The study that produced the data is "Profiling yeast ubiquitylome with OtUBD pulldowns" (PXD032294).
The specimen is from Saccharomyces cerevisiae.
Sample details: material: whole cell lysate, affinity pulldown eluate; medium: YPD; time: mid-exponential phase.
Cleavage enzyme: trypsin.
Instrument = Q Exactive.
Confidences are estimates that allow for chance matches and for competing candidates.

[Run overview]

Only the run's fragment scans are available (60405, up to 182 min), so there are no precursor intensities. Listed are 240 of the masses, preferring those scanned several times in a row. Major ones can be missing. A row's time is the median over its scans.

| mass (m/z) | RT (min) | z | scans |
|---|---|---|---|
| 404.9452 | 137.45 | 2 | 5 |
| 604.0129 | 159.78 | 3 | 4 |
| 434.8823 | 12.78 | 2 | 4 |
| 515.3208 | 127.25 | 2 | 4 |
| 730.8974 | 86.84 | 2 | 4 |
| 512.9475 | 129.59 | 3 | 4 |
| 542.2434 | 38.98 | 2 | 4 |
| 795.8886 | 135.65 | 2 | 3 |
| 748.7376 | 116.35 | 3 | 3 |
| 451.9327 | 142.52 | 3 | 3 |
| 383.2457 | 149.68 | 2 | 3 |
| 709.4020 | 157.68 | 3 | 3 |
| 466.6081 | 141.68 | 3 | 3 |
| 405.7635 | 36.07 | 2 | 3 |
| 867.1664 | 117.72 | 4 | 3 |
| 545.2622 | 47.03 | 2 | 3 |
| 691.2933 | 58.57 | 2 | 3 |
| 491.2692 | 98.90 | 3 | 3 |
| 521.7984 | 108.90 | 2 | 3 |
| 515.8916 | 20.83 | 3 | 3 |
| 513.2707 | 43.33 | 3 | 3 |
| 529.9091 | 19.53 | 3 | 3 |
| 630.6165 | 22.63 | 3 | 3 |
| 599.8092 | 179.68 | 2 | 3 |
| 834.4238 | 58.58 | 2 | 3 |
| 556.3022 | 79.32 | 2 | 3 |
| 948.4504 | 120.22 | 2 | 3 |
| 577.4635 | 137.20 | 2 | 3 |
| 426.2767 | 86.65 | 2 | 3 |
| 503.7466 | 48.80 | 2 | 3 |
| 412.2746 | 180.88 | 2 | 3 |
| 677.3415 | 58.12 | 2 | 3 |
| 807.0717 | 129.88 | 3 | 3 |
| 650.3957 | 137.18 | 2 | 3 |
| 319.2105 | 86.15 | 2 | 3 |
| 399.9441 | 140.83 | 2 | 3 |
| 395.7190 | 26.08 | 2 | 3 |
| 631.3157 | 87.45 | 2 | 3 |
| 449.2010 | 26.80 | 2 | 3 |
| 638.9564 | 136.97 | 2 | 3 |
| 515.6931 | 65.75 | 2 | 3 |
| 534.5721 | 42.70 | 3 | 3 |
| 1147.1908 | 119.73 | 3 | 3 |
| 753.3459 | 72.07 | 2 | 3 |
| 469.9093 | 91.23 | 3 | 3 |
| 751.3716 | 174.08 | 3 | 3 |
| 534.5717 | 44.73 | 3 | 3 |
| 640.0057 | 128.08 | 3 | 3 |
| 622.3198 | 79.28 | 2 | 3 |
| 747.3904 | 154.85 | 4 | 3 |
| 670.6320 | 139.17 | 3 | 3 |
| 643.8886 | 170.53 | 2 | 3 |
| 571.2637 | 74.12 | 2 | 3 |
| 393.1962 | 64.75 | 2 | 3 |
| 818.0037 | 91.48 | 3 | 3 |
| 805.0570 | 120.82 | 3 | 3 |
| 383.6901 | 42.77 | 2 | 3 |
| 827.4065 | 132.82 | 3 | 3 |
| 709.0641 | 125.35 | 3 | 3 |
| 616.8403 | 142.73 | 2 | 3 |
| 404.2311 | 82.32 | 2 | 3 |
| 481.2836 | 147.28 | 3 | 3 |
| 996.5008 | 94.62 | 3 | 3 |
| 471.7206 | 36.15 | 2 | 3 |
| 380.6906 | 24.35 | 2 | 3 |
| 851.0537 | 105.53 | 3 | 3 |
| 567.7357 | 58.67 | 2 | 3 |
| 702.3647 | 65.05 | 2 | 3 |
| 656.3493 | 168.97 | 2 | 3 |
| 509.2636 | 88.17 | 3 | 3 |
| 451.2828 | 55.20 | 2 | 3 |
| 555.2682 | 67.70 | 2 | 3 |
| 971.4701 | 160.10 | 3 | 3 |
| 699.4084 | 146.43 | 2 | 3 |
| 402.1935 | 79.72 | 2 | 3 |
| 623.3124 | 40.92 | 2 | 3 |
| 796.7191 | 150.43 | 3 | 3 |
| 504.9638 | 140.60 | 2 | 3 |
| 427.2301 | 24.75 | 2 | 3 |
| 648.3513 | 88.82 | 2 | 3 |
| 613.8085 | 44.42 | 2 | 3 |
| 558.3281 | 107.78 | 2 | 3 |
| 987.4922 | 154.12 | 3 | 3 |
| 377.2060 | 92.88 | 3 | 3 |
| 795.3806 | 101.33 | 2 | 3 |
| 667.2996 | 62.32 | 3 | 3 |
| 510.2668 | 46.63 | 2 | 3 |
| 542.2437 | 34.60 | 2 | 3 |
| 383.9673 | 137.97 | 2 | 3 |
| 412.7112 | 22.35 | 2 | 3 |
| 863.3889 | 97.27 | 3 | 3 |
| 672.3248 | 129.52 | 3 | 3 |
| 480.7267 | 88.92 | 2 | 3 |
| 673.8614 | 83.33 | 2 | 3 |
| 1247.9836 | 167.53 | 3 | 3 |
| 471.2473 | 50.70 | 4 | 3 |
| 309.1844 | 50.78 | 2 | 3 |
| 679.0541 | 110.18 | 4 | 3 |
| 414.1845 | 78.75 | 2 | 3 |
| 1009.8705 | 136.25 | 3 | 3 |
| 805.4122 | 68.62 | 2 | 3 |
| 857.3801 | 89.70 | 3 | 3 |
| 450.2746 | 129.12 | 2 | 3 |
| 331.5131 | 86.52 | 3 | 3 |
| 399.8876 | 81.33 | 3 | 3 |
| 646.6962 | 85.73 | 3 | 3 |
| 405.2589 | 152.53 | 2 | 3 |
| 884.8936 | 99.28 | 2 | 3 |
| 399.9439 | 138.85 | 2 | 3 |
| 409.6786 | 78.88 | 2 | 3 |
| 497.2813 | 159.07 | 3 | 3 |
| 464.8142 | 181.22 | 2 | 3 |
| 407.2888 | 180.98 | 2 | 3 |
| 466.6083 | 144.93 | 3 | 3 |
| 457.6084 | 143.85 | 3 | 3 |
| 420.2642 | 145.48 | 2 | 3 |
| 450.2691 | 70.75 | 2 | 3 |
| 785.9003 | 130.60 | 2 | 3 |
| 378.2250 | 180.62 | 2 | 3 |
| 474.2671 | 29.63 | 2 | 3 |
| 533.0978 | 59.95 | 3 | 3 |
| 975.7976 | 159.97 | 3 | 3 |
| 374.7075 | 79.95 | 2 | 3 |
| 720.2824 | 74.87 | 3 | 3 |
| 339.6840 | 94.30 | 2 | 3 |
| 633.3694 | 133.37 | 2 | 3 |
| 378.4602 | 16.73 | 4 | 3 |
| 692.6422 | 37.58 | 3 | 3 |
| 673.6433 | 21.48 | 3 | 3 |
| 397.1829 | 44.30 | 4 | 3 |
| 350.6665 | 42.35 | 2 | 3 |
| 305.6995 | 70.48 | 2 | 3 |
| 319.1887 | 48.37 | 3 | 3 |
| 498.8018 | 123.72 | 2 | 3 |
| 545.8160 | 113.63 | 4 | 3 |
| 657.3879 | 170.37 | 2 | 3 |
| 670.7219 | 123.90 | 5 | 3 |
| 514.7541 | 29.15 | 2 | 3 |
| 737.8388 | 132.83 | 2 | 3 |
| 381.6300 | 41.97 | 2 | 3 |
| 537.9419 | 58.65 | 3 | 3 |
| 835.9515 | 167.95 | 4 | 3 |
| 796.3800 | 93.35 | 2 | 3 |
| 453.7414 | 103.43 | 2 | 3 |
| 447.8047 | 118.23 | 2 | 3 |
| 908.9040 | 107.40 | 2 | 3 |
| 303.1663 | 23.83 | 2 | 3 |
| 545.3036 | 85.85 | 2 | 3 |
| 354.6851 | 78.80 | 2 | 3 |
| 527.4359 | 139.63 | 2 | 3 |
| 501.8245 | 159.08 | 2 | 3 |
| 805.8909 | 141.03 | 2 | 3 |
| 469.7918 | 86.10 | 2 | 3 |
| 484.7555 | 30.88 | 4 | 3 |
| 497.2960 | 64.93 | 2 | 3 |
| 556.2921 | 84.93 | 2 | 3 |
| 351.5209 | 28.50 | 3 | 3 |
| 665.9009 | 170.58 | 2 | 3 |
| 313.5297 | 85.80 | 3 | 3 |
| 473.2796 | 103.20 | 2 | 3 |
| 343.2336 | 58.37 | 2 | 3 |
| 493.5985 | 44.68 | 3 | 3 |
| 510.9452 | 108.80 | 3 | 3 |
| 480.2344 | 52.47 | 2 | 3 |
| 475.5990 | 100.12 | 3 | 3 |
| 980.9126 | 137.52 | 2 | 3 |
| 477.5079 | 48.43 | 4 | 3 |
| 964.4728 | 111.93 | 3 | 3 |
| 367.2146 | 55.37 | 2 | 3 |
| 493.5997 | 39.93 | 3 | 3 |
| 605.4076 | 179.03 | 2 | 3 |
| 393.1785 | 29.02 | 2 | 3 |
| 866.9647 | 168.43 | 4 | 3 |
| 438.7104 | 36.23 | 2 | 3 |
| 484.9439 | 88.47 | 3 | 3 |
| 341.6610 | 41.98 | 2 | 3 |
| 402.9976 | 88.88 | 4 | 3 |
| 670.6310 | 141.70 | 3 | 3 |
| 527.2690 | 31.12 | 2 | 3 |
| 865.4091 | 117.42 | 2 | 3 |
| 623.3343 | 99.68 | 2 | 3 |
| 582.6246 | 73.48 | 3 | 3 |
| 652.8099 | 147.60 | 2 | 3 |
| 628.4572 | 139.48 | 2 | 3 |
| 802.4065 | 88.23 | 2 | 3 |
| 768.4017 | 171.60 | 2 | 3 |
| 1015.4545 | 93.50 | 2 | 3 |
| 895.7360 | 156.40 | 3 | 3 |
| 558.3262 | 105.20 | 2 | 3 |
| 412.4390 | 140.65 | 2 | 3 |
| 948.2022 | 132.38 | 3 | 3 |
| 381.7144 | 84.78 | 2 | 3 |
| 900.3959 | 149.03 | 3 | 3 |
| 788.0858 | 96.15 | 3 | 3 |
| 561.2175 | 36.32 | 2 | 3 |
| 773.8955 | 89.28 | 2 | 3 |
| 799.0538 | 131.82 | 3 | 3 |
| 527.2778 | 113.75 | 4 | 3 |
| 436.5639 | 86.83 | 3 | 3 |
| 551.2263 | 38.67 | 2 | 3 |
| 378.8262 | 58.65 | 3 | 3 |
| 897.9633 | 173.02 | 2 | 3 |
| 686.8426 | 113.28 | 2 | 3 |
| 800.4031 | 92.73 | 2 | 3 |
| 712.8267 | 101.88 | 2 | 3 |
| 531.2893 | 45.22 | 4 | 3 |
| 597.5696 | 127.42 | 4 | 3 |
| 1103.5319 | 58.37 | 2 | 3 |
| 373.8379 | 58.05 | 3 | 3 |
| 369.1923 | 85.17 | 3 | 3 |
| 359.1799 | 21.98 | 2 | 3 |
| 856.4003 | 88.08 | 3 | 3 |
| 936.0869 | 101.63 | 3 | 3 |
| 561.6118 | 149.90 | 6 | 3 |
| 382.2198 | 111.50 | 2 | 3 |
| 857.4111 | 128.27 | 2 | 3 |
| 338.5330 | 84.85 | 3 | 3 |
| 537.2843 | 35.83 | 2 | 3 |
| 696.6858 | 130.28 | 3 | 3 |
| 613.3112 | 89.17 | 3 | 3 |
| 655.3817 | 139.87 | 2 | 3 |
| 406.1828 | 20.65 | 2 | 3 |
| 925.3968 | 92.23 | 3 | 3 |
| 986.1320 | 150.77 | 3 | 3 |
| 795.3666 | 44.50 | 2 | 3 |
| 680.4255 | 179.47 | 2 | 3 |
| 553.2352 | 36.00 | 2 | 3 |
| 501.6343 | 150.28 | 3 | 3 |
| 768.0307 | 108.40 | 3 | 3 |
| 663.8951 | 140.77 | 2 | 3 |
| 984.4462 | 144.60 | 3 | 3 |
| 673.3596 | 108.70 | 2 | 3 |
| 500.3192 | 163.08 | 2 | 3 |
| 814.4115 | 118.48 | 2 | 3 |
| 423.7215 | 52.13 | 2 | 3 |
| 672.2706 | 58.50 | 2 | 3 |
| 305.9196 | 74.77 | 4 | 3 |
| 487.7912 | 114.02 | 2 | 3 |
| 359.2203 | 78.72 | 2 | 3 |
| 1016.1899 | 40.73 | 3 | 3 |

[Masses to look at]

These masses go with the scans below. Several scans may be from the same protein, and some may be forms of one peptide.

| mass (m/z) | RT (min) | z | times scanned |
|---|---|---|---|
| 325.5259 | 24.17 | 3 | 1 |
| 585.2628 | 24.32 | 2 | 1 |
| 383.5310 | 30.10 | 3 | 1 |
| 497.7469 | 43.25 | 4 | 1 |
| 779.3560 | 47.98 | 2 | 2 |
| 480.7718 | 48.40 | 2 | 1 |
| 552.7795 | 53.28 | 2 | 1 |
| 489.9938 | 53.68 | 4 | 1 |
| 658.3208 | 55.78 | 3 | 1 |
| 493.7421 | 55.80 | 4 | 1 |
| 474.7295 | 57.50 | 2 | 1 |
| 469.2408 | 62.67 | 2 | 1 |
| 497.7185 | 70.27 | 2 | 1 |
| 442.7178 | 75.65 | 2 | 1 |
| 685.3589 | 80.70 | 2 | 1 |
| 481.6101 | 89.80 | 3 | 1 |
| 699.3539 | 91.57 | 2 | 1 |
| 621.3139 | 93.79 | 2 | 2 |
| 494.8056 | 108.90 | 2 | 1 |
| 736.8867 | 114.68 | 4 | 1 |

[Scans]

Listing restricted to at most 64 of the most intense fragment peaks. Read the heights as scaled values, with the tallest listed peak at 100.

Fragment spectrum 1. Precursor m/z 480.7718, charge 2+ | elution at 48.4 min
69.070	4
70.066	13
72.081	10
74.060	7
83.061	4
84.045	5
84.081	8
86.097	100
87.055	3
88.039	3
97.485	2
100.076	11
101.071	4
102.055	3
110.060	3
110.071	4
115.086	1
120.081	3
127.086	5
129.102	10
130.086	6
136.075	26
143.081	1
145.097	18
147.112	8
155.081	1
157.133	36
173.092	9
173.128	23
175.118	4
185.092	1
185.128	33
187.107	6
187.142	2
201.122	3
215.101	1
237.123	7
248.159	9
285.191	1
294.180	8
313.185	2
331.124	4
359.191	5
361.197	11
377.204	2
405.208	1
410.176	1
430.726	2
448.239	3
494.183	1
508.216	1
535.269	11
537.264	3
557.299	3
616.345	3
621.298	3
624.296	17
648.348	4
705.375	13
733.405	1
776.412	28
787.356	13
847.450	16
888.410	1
Peptide: IAAGLSAETK, secure
Peak assignments: {"T immonium": 74.060, "E-H2O immonium": 84.045, "K-NH3 immonium": 84.081, "L/I immonium": 86.097, "E immonium": 102.055, "int. AA-CO": 115.086, "y1-H2O+": 129.102, "y1-NH3+": 130.086, "int. AA": 143.081, "y1+": 147.112, "a2+": 157.133, "int. LS-CO": 173.128, "b2+": 185.128, "int. LS": 201.122, "y2+": 248.159, "a4+": 285.191, "b4+": 313.185, "y3-H2O+": 359.191, "y3+": 377.204, "y4+": 448.239, "y5+": 535.269, "y6+": 648.348, "y7+": 705.375, "y8+": 776.412, "y9+": 847.450}

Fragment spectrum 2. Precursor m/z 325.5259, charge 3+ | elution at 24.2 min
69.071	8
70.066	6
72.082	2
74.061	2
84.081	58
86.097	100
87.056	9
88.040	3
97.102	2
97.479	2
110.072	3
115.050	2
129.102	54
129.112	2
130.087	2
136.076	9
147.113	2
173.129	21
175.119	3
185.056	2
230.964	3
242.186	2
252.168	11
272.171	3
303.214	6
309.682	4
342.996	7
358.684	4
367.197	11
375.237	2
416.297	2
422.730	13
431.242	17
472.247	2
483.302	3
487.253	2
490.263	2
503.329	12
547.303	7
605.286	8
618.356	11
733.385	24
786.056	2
Peptide: IKDDSLRK, secure
Peak assignments: {"y1++": 74.061, "K-NH3 immonium": 84.081, "L/I immonium": 86.097, "D immonium": 88.040, "y1-H2O+": 129.102, "R immonium": 129.112, "y1-NH3+": 130.087, "y1+": 147.113, "b2+": 242.186, "y4++": 252.168, "y2+": 303.214, "y5++": 309.682, "y6-NH3++": 358.684, "y6++": 367.197, "y3+": 416.297, "y7-NH3++": 422.730, "y7++": 431.242, "y4+": 503.329, "y5+": 618.356, "y6+": 733.385}

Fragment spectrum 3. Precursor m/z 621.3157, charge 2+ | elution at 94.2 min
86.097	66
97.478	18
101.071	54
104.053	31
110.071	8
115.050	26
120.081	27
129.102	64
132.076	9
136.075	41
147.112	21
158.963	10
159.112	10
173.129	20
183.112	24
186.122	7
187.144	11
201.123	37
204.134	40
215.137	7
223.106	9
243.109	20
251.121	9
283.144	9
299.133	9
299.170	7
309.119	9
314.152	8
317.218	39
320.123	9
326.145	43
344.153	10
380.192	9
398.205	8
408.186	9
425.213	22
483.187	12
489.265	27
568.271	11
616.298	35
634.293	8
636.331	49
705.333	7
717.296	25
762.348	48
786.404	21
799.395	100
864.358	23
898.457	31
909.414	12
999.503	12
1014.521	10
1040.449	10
Peptide: GGQTVYFGDIGK, probable
Peak assignments: {"L/I immonium": 86.097, "Q immonium": 101.071, "b2+": 115.050, "F immonium": 120.081, "y1-H2O+": 129.102, "Y immonium": 136.075, "y1+": 147.112, "int. TV-CO": 173.129, "int. TV-H2O": 183.112, "y2-H2O+": 186.122, "int. TV": 201.123, "y2+": 204.134, "b3+": 243.109, "y3+": 317.218, "int. FGD": 320.123, "b4-H2O+": 326.145, "b4+": 344.153, "b5-H2O+": 425.213, "int. YFGD": 483.187, "y5+": 489.265, "y6+": 636.331, "y7+": 799.395, "y8+": 898.457, "y9+": 999.503}

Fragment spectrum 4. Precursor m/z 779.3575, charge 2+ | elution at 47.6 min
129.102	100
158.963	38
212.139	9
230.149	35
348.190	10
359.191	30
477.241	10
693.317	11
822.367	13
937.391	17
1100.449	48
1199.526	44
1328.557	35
Peptide: TKEVYDESMAQEK, secure
Peak assignments: {"y1-H2O+": 129.102, "b2-H2O+": 212.139, "b2+": 230.149, "b3+": 359.191, "y6+": 693.317, "y7+": 822.367, "y8+": 937.391, "y9+": 1100.449, "y10+": 1199.526, "y11+": 1328.557}

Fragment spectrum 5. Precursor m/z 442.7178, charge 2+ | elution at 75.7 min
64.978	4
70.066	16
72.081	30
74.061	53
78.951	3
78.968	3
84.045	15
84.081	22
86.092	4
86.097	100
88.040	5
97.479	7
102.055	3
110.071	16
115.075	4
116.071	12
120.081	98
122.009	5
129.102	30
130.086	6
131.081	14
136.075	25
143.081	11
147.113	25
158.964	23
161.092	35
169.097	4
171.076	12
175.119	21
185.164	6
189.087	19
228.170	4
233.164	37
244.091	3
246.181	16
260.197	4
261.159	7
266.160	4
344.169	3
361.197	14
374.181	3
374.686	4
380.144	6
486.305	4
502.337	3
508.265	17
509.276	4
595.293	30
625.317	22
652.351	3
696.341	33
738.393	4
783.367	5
Peptide: TSTSFWR, secure
Peak assignments: {"a1+": 74.061, "F immonium": 120.081, "a2+": 161.092, "b2-H2O+": 171.076, "y1+": 175.119, "b2+": 189.087, "y2-NH3+": 344.169, "y2+": 361.197, "y3+": 508.265, "y4+": 595.293, "y5+": 696.341}

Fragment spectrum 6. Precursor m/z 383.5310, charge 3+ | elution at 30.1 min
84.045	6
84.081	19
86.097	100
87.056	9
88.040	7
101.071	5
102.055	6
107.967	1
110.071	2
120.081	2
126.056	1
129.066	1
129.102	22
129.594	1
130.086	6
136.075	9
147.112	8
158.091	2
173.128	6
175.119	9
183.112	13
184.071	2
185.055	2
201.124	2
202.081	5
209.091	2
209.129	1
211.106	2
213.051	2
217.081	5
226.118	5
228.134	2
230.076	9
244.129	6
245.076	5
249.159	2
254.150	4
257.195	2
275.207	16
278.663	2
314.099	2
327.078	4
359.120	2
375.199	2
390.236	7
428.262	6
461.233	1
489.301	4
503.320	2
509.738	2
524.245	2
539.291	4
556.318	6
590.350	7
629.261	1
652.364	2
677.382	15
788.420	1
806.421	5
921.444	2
Peptide: INDESSIDKK, secure
Peak assignments: {"E-H2O immonium": 84.045, "K-NH3 immonium": 84.081, "L/I immonium": 86.097, "N immonium": 87.056, "D immonium": 88.040, "E immonium": 102.055, "y1-H2O+": 129.102, "y2-NH3++": 129.594, "y1-NH3+": 130.086, "y1+": 147.112, "int. SI-CO": 173.128, "int. SI-H2O": 183.112, "int. SI": 201.124, "int. ND-CO": 202.081, "b2-NH3+": 211.106, "int. ES": 217.081, "b2+": 228.134, "int. ND": 230.076, "int. DK": 244.129, "int. DE": 245.076, "y2-H2O+": 257.195, "y2+": 275.207, "int. NDE": 359.120, "y3+": 390.236, "y8++": 461.233, "y4+": 503.320, "y9-NH3++": 509.738, "y5+": 590.350, "y6+": 677.382, "y7-H2O+": 788.420, "y7+": 806.421, "y8+": 921.444}

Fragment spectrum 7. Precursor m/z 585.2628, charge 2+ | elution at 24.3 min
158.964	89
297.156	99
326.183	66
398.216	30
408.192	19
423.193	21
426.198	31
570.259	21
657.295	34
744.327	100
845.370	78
Peptide: (pyro)-QNVTSSGDHNK, secure
Peak assignments: {"a3+": 297.156, "y3+": 398.216, "b4-H2O+": 408.192, "y8++": 423.193, "b4+": 426.198, "y5+": 570.259, "b7+": 657.295, "y7+": 744.327, "y8+": 845.370}

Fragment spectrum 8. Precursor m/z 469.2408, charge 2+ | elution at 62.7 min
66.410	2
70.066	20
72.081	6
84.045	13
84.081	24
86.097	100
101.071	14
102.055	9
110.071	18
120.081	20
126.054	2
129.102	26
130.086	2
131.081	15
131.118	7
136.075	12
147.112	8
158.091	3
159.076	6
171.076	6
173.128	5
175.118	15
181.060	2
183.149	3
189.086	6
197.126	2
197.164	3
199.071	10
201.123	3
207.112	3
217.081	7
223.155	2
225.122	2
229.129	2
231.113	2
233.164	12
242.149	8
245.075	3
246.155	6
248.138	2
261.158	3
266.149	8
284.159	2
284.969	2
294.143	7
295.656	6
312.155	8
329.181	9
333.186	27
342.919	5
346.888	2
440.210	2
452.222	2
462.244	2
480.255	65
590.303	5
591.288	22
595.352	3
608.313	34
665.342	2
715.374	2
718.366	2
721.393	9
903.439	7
Peptide: ESLQFSAR, secure
Peak assignments: {"E-H2O immonium": 84.045, "L/I immonium": 86.097, "Q immonium": 101.071, "a1+": 102.055, "F immonium": 120.081, "int. SA-CO": 131.081, "y1-NH3+": 158.091, "int. SA": 159.076, "int. SL-CO": 173.128, "y1+": 175.118, "a2+": 189.086, "b2-H2O+": 199.071, "int. SL": 201.123, "b2+": 217.081, "y2-NH3+": 229.129, "int. LQ": 242.149, "y2+": 246.155, "y5-H2O++": 295.656, "b3-H2O+": 312.155, "int. SLQ": 329.181, "y3+": 333.186, "b4-H2O+": 440.210, "y4-H2O+": 462.244, "y4+": 480.255, "y5-H2O+": 590.303, "y5-NH3+": 591.288, "y5+": 608.313, "y6+": 721.393}

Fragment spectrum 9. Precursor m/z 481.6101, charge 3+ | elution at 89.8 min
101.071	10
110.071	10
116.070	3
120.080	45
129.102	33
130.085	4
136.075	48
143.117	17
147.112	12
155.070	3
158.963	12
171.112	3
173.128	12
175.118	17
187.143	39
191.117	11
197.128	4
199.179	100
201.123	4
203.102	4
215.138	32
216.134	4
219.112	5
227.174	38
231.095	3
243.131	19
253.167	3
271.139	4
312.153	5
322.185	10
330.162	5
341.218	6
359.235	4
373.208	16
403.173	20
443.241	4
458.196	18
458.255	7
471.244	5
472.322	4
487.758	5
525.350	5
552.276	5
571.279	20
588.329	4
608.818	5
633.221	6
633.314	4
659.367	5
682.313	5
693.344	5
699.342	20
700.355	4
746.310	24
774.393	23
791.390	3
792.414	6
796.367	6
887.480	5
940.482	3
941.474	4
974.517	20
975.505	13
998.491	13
Peptide: LLLESIDASKPEK, secure
Peak assignments: {"y1-H2O+": 129.102, "y1-NH3+": 130.085, "y1+": 147.112, "a2+": 199.179, "b2+": 227.174, "int. LES-H2O": 312.153, "int. LES": 330.162, "y3+": 373.208, "y9++": 487.758, "y10++": 552.276, "y5+": 588.329, "y11++": 608.818, "y6+": 659.367, "y7+": 774.393, "y8+": 887.480, "y9+": 974.517}

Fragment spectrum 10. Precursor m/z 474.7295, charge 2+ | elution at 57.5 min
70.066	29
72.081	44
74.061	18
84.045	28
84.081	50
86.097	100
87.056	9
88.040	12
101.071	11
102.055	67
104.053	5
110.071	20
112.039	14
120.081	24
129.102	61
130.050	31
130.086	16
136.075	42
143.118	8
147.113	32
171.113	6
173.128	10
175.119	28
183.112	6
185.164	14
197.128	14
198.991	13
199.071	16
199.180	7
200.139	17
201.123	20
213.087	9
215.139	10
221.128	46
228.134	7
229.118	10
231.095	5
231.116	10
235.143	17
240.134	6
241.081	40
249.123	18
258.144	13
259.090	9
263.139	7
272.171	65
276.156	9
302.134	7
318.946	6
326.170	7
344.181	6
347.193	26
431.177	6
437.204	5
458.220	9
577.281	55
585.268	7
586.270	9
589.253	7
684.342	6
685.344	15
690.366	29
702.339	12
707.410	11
Peptide: (ac)-SELTEAEK, secure
Peak assignments: {"T immonium": 74.061, "E-H2O immonium": 84.045, "K-NH3 immonium": 84.081, "L/I immonium": 86.097, "a1+": 102.055, "y1-H2O+": 129.102, "b1+": 130.050, "y1-NH3+": 130.086, "y1+": 147.113, "a2+": 231.095, "b2-H2O+": 241.081, "y2-H2O+": 258.144, "b2+": 259.090, "y2+": 276.156, "int. TEA": 302.134, "a3+": 344.181, "y3+": 347.193, "int. TEAE": 431.177, "y4-H2O+": 458.220, "y5+": 577.281, "y6+": 690.366}

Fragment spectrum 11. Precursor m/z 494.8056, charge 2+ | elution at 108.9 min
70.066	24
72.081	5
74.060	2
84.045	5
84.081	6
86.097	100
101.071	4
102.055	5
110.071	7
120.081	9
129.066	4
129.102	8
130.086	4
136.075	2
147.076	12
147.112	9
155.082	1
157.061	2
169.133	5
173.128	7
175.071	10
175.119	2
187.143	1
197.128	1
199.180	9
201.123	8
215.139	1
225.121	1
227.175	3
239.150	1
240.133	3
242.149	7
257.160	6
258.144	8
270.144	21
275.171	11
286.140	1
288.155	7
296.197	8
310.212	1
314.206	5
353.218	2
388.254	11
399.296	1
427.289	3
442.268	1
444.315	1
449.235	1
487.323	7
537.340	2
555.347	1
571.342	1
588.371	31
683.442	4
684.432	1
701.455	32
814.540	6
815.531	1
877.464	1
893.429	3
Peptide: SSILTVLQK, secure
Peak assignments: {"V immonium": 72.081, "T immonium": 74.060, "Q-NH3 immonium": 84.045, "K-NH3 immonium": 84.081, "L/I immonium": 86.097, "Q immonium": 101.071, "y1-H2O+": 129.102, "y1-NH3+": 130.086, "a2+": 147.076, "y1+": 147.112, "b2-H2O+": 157.061, "int. SI-CO": 173.128, "b2+": 175.071, "int. LT-CO": 187.143, "int. LT-H2O": 197.128, "int. IL-CO": 199.180, "int. SI": 201.123, "int. LT": 215.139, "int. IL": 227.175, "int. LQ": 242.149, "y2-H2O+": 257.160, "y2-NH3+": 258.144, "b3-H2O+": 270.144, "y2+": 275.171, "b3+": 288.155, "int. SIL-H2O": 296.197, "int. SIL": 314.206, "y3+": 388.254, "int. ILTV": 427.289, "int. TVLQ": 442.268, "y4+": 487.323, "y5-NH3+": 571.342, "y5+": 588.371, "y6-H2O+": 683.442, "y6-NH3+": 684.432, "y6+": 701.455, "y7+": 814.540}

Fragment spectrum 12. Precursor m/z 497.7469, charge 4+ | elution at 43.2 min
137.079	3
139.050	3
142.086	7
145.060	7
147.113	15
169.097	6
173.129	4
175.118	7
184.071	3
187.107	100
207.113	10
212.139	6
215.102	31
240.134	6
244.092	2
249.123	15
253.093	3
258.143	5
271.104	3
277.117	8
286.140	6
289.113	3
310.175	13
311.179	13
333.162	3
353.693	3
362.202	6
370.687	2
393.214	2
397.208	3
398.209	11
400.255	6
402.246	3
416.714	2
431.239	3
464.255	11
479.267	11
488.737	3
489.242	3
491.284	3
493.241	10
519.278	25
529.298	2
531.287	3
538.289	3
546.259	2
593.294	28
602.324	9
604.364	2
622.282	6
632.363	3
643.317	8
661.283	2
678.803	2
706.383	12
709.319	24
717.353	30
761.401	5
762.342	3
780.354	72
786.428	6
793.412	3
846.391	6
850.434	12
Peptide: RPQHLPDSEKM(ox)DYVEK, probable
Peak assignments: {"y1+": 147.113, "y2-H2O+": 258.143, "a4+": 491.284, "precursor-H2O++++": 493.241, "b4+": 519.278, "y4+": 538.289, "a5+": 604.364, "b5+": 632.363, "y11++": 678.803}
Further peaks fit a co-eluting peptide: GSGSIEAM(ox)VK/2 at m/z 497.75, with b2+ 145.060, b4+ 289.113, y3+ 393.214, y4+ 464.255, y5+ 593.294, y6+ 706.383, y7+ 793.412, y8+ 850.434

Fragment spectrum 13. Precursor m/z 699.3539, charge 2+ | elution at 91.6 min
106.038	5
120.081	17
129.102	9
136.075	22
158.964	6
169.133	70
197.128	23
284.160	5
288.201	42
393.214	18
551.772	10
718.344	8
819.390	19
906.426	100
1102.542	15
Peptide: (pyro)-QALPVSTNNSDLR, secure
Peak assignments: {"int. PV-CO": 169.133, "int. PV": 197.128, "int. PVS": 284.160, "y2+": 288.201, "b4+": 393.214, "y10++": 551.772, "y6+": 718.344, "y7+": 819.390, "y8+": 906.426, "y10+": 1102.542}

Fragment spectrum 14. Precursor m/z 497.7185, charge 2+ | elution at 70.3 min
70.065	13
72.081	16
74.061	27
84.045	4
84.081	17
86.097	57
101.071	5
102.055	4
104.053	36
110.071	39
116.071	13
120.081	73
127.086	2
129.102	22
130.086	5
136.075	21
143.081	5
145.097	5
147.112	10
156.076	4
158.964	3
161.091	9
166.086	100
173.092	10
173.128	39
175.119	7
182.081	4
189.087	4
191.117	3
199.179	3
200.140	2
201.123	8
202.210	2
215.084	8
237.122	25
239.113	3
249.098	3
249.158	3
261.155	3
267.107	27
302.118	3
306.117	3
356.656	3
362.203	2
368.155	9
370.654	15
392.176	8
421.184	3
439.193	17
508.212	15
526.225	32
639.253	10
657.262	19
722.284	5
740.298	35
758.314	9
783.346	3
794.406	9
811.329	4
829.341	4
Peptide: HETASMTAF, secure
Peak assignments: {"T immonium": 74.061, "E-H2O immonium": 84.045, "E immonium": 102.055, "M immonium": 104.053, "H immonium": 110.071, "F immonium": 120.081, "int. TA-CO": 145.097, "y1+": 166.086, "int. TA": 173.092, "y2+": 237.122, "a2+": 239.113, "b2-H2O+": 249.098, "b2+": 267.107, "b3+": 368.155, "b7-H2O++": 370.654, "b4-H2O+": 421.184, "b4+": 439.193, "b5-H2O+": 508.212, "b5+": 526.225, "b6-H2O+": 639.253, "b6+": 657.262, "b7-H2O+": 740.298, "b7+": 758.314, "b8-H2O+": 811.329, "b8+": 829.341}

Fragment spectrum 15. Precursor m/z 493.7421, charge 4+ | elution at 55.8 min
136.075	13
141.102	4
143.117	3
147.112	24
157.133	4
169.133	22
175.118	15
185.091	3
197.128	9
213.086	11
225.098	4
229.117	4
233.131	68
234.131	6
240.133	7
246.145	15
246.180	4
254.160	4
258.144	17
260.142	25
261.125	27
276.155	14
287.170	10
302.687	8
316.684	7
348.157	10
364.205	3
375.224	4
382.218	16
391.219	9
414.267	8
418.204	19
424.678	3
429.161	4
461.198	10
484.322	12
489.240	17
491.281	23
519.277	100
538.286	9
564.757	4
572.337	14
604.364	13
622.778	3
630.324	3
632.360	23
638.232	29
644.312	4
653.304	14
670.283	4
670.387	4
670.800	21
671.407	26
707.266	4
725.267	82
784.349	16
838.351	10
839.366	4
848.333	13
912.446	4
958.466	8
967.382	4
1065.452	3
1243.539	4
Relative to scan 12, the neutral mass is about 16.02 Da lighter. The peaks in common include that scan's b4+, b5+, y1+ and y4+. Shifted by that mass, divided by the ion's charge: scan 12's y11++ to 670.800.
Peptide: RPQHLPDSEKMDYVEK, probable
Peak assignments: {"Y immonium": 136.075, "y1+": 147.112, "b2+": 254.160, "y2-H2O+": 258.144, "b4++": 260.142, "y2+": 276.155, "b5++": 316.684, "b3-H2O+": 364.205, "y3+": 375.224, "b3+": 382.218, "int. PDSE": 429.161, "precursor-H2O++++": 489.240, "a4+": 491.281, "b4+": 519.277, "y4+": 538.286, "a5+": 604.364, "b5+": 632.360, "y11++": 670.800, "y6+": 784.349, "y7+": 912.446, "y10+": 1243.539}

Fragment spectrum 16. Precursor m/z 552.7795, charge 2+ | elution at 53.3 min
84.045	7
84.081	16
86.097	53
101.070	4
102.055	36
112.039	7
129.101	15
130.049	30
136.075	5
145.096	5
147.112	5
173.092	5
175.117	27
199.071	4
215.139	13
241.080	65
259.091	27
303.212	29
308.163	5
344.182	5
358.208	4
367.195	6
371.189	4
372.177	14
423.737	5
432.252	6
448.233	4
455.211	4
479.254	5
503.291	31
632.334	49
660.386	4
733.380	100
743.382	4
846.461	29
Relative to scan 10, the neutral mass is about 156.10 Da heavier. The peaks in common include scan 10's b1+ and b2+. Shifted by that mass: scan 10's y1+ to 303.212 (y2+ here), y2+ to 432.252 (y3+ here), y3+ to 503.291 (y4+ here), y5+ to 733.380 (y6+ here), y6+ to 846.461 (y7+ here).
Peptide: (ac)-SELTEAEKR, secure
Peak assignments: {"E-H2O immonium": 84.045, "K-NH3 immonium": 84.081, "L/I immonium": 86.097, "a1+": 102.055, "b1+": 130.049, "y1+": 175.117, "int. LT": 215.139, "b2-H2O+": 241.080, "b2+": 259.091, "y2+": 303.212, "a3+": 344.182, "y6++": 367.195, "b3+": 372.177, "y7++": 423.737, "y3+": 432.252, "b4-H2O+": 455.211, "y8-H2O++": 479.254, "y4+": 503.291, "y5+": 632.334, "y6+": 733.380, "y7+": 846.461}

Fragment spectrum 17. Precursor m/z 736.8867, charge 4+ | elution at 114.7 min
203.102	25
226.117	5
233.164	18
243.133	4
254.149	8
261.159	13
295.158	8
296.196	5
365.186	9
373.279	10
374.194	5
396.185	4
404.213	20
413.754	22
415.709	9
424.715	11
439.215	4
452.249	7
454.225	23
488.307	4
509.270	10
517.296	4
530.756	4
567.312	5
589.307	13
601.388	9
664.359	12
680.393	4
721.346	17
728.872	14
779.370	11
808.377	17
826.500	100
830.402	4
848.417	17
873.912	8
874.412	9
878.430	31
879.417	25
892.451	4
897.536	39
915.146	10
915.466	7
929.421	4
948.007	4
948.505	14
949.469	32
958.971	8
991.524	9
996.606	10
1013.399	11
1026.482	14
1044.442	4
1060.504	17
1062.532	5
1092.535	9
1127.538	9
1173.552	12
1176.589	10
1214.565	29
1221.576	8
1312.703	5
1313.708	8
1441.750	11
Peptide: TTPPASVHSATPDIKEDSNVAPQLDLLK, secure
Peak assignments: {"b2+": 203.102, "y3+": 373.279, "y7++": 413.754, "int. PPASV": 452.249, "int. PQLD": 454.225, "y4+": 488.307, "int. PQLDL": 567.312, "int. PPASVH": 589.307, "y5+": 601.388, "int. PQLDLL": 680.393, "y7+": 826.500, "b9+": 878.430, "y8+": 897.536, "y17++": 948.007, "b10+": 949.469, "y9+": 996.606, "y12+": 1312.703, "y13+": 1441.750}

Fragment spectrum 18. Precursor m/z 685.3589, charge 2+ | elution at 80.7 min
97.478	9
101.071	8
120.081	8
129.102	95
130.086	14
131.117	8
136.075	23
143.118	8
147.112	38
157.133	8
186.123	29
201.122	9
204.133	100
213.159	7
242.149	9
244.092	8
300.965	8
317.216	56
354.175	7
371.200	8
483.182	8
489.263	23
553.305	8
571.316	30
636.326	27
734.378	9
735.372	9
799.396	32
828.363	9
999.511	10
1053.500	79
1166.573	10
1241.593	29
Against scan 3, the neutral mass is about 128.09 Da heavier. The peaks in common include that scan's y1+, y2+, y3+, y5+, y6+, y7+ and y9+. Shifted by that mass: that scan's b3+ to 371.200 (b4+ here).
Peptide: KGGQTVYFGDIGK, secure
Peak assignments: {"Q immonium": 101.071, "F immonium": 120.081, "y1-H2O+": 129.102, "y1-NH3+": 130.086, "Y immonium": 136.075, "y1+": 147.112, "b2+": 186.123, "int. TV": 201.122, "y2+": 204.133, "y3+": 317.216, "b4-NH3+": 354.175, "b4+": 371.200, "int. YFGD": 483.182, "y5+": 489.263, "b6-H2O+": 553.305, "b6+": 571.316, "y6+": 636.326, "b7+": 734.378, "y7+": 799.396, "y9+": 999.511, "b10+": 1053.500, "b11+": 1166.573, "y12+": 1241.593}

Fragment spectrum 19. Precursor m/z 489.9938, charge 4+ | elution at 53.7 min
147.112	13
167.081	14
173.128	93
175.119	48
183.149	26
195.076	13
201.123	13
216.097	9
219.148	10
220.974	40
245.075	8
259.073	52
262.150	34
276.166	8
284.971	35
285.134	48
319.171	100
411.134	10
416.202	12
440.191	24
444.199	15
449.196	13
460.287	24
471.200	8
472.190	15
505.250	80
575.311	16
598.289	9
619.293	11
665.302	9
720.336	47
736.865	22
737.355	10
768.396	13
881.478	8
Peptide: SLFHTNQSSHDKDALTR, probable
Peak assignments: {"a2+": 173.128, "y1+": 175.119, "b2+": 201.123, "y2+": 276.166, "y8+++": 319.171, "int. QSSH": 440.191, "y4+": 460.287, "y5+": 575.311}

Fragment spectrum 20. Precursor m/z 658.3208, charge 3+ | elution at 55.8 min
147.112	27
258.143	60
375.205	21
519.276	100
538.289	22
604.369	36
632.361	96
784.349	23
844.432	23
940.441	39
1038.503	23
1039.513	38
Peptide: RPQHLPDSEKMDYVEK selected as M+1, probable
Peak assignments: {"y1+": 147.112, "y2-H2O+": 258.143, "b4+": 519.276, "y4+": 538.289, "a5+": 604.369, "b5+": 632.361, "y6+": 784.349, "b7+": 844.432}

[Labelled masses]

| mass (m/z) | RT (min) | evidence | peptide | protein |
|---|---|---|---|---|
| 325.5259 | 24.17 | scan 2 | IKDDSLRK | TPD3 |
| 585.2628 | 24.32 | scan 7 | (pyro)-QNVTSSGDHNK | NUP188 |
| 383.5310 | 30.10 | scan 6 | INDESSIDKK | NUP188 |
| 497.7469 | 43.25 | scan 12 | RPQHLPDSEKM(ox)DYVEK | SNQ2 |
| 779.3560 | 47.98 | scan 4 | TKEVYDESMAQEK | SNQ2 |
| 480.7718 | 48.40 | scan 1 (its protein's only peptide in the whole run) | IAAGLSAETK | FCY21 (rests on one peptide) |
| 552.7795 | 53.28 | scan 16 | (ac)-SELTEAEKR | GET2 |
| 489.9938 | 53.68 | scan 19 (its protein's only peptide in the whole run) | SLFHTNQSSHDKDALTR | GYP8 (rests on one peptide) |
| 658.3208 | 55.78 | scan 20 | RPQHLPDSEKMDYVEK selected as M+1 | SNQ2 |
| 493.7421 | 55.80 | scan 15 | RPQHLPDSEKMDYVEK | SNQ2 |
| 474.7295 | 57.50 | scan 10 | (ac)-SELTEAEK | GET2 |
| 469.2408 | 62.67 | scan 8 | ESLQFSAR | SNQ2 (or a close relative) |
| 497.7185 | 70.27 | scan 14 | HETASMTAF | GLN1 |
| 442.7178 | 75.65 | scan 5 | TSTSFWR | SNQ2 |
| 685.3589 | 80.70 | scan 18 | KGGQTVYFGDIGK | SNQ2 |
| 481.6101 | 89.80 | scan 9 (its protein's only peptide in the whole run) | LLLESIDASKPEK | BST1 (rests on one peptide) |
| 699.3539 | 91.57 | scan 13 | (pyro)-QALPVSTNNSDLR | RTT10 |
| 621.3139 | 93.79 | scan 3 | GGQTVYFGDIGK | SNQ2 |
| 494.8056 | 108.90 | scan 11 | SSILTVLQK | NUP188 |
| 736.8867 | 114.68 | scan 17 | TTPPASVHSATPDIKEDSNVAPQLDLLK | GET2 |

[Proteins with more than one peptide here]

- Scans 3, 4, 5, 8, 12, 15, 18 and 20: 6 peptides of Protein SNQ2 (SNQ2, P32568). These scans cover residues 474-486, 946-953, 956-971, 1069-1081 and 1179-1185 of its 1501 residues. 1 of the peptides could also come from a close relative.
- Scans 6, 7 and 11: 3 peptides of Nucleoporin NUP188 (NUP188, P52593). These scans cover residues 60-70 and 982-1000 of its 1655 residues.
- Scans 10, 16 and 17: 3 peptides of Golgi to ER traffic protein 2 (GET2, P40056). These scans cover residues 2-10 and 55-82 of its 285 residues.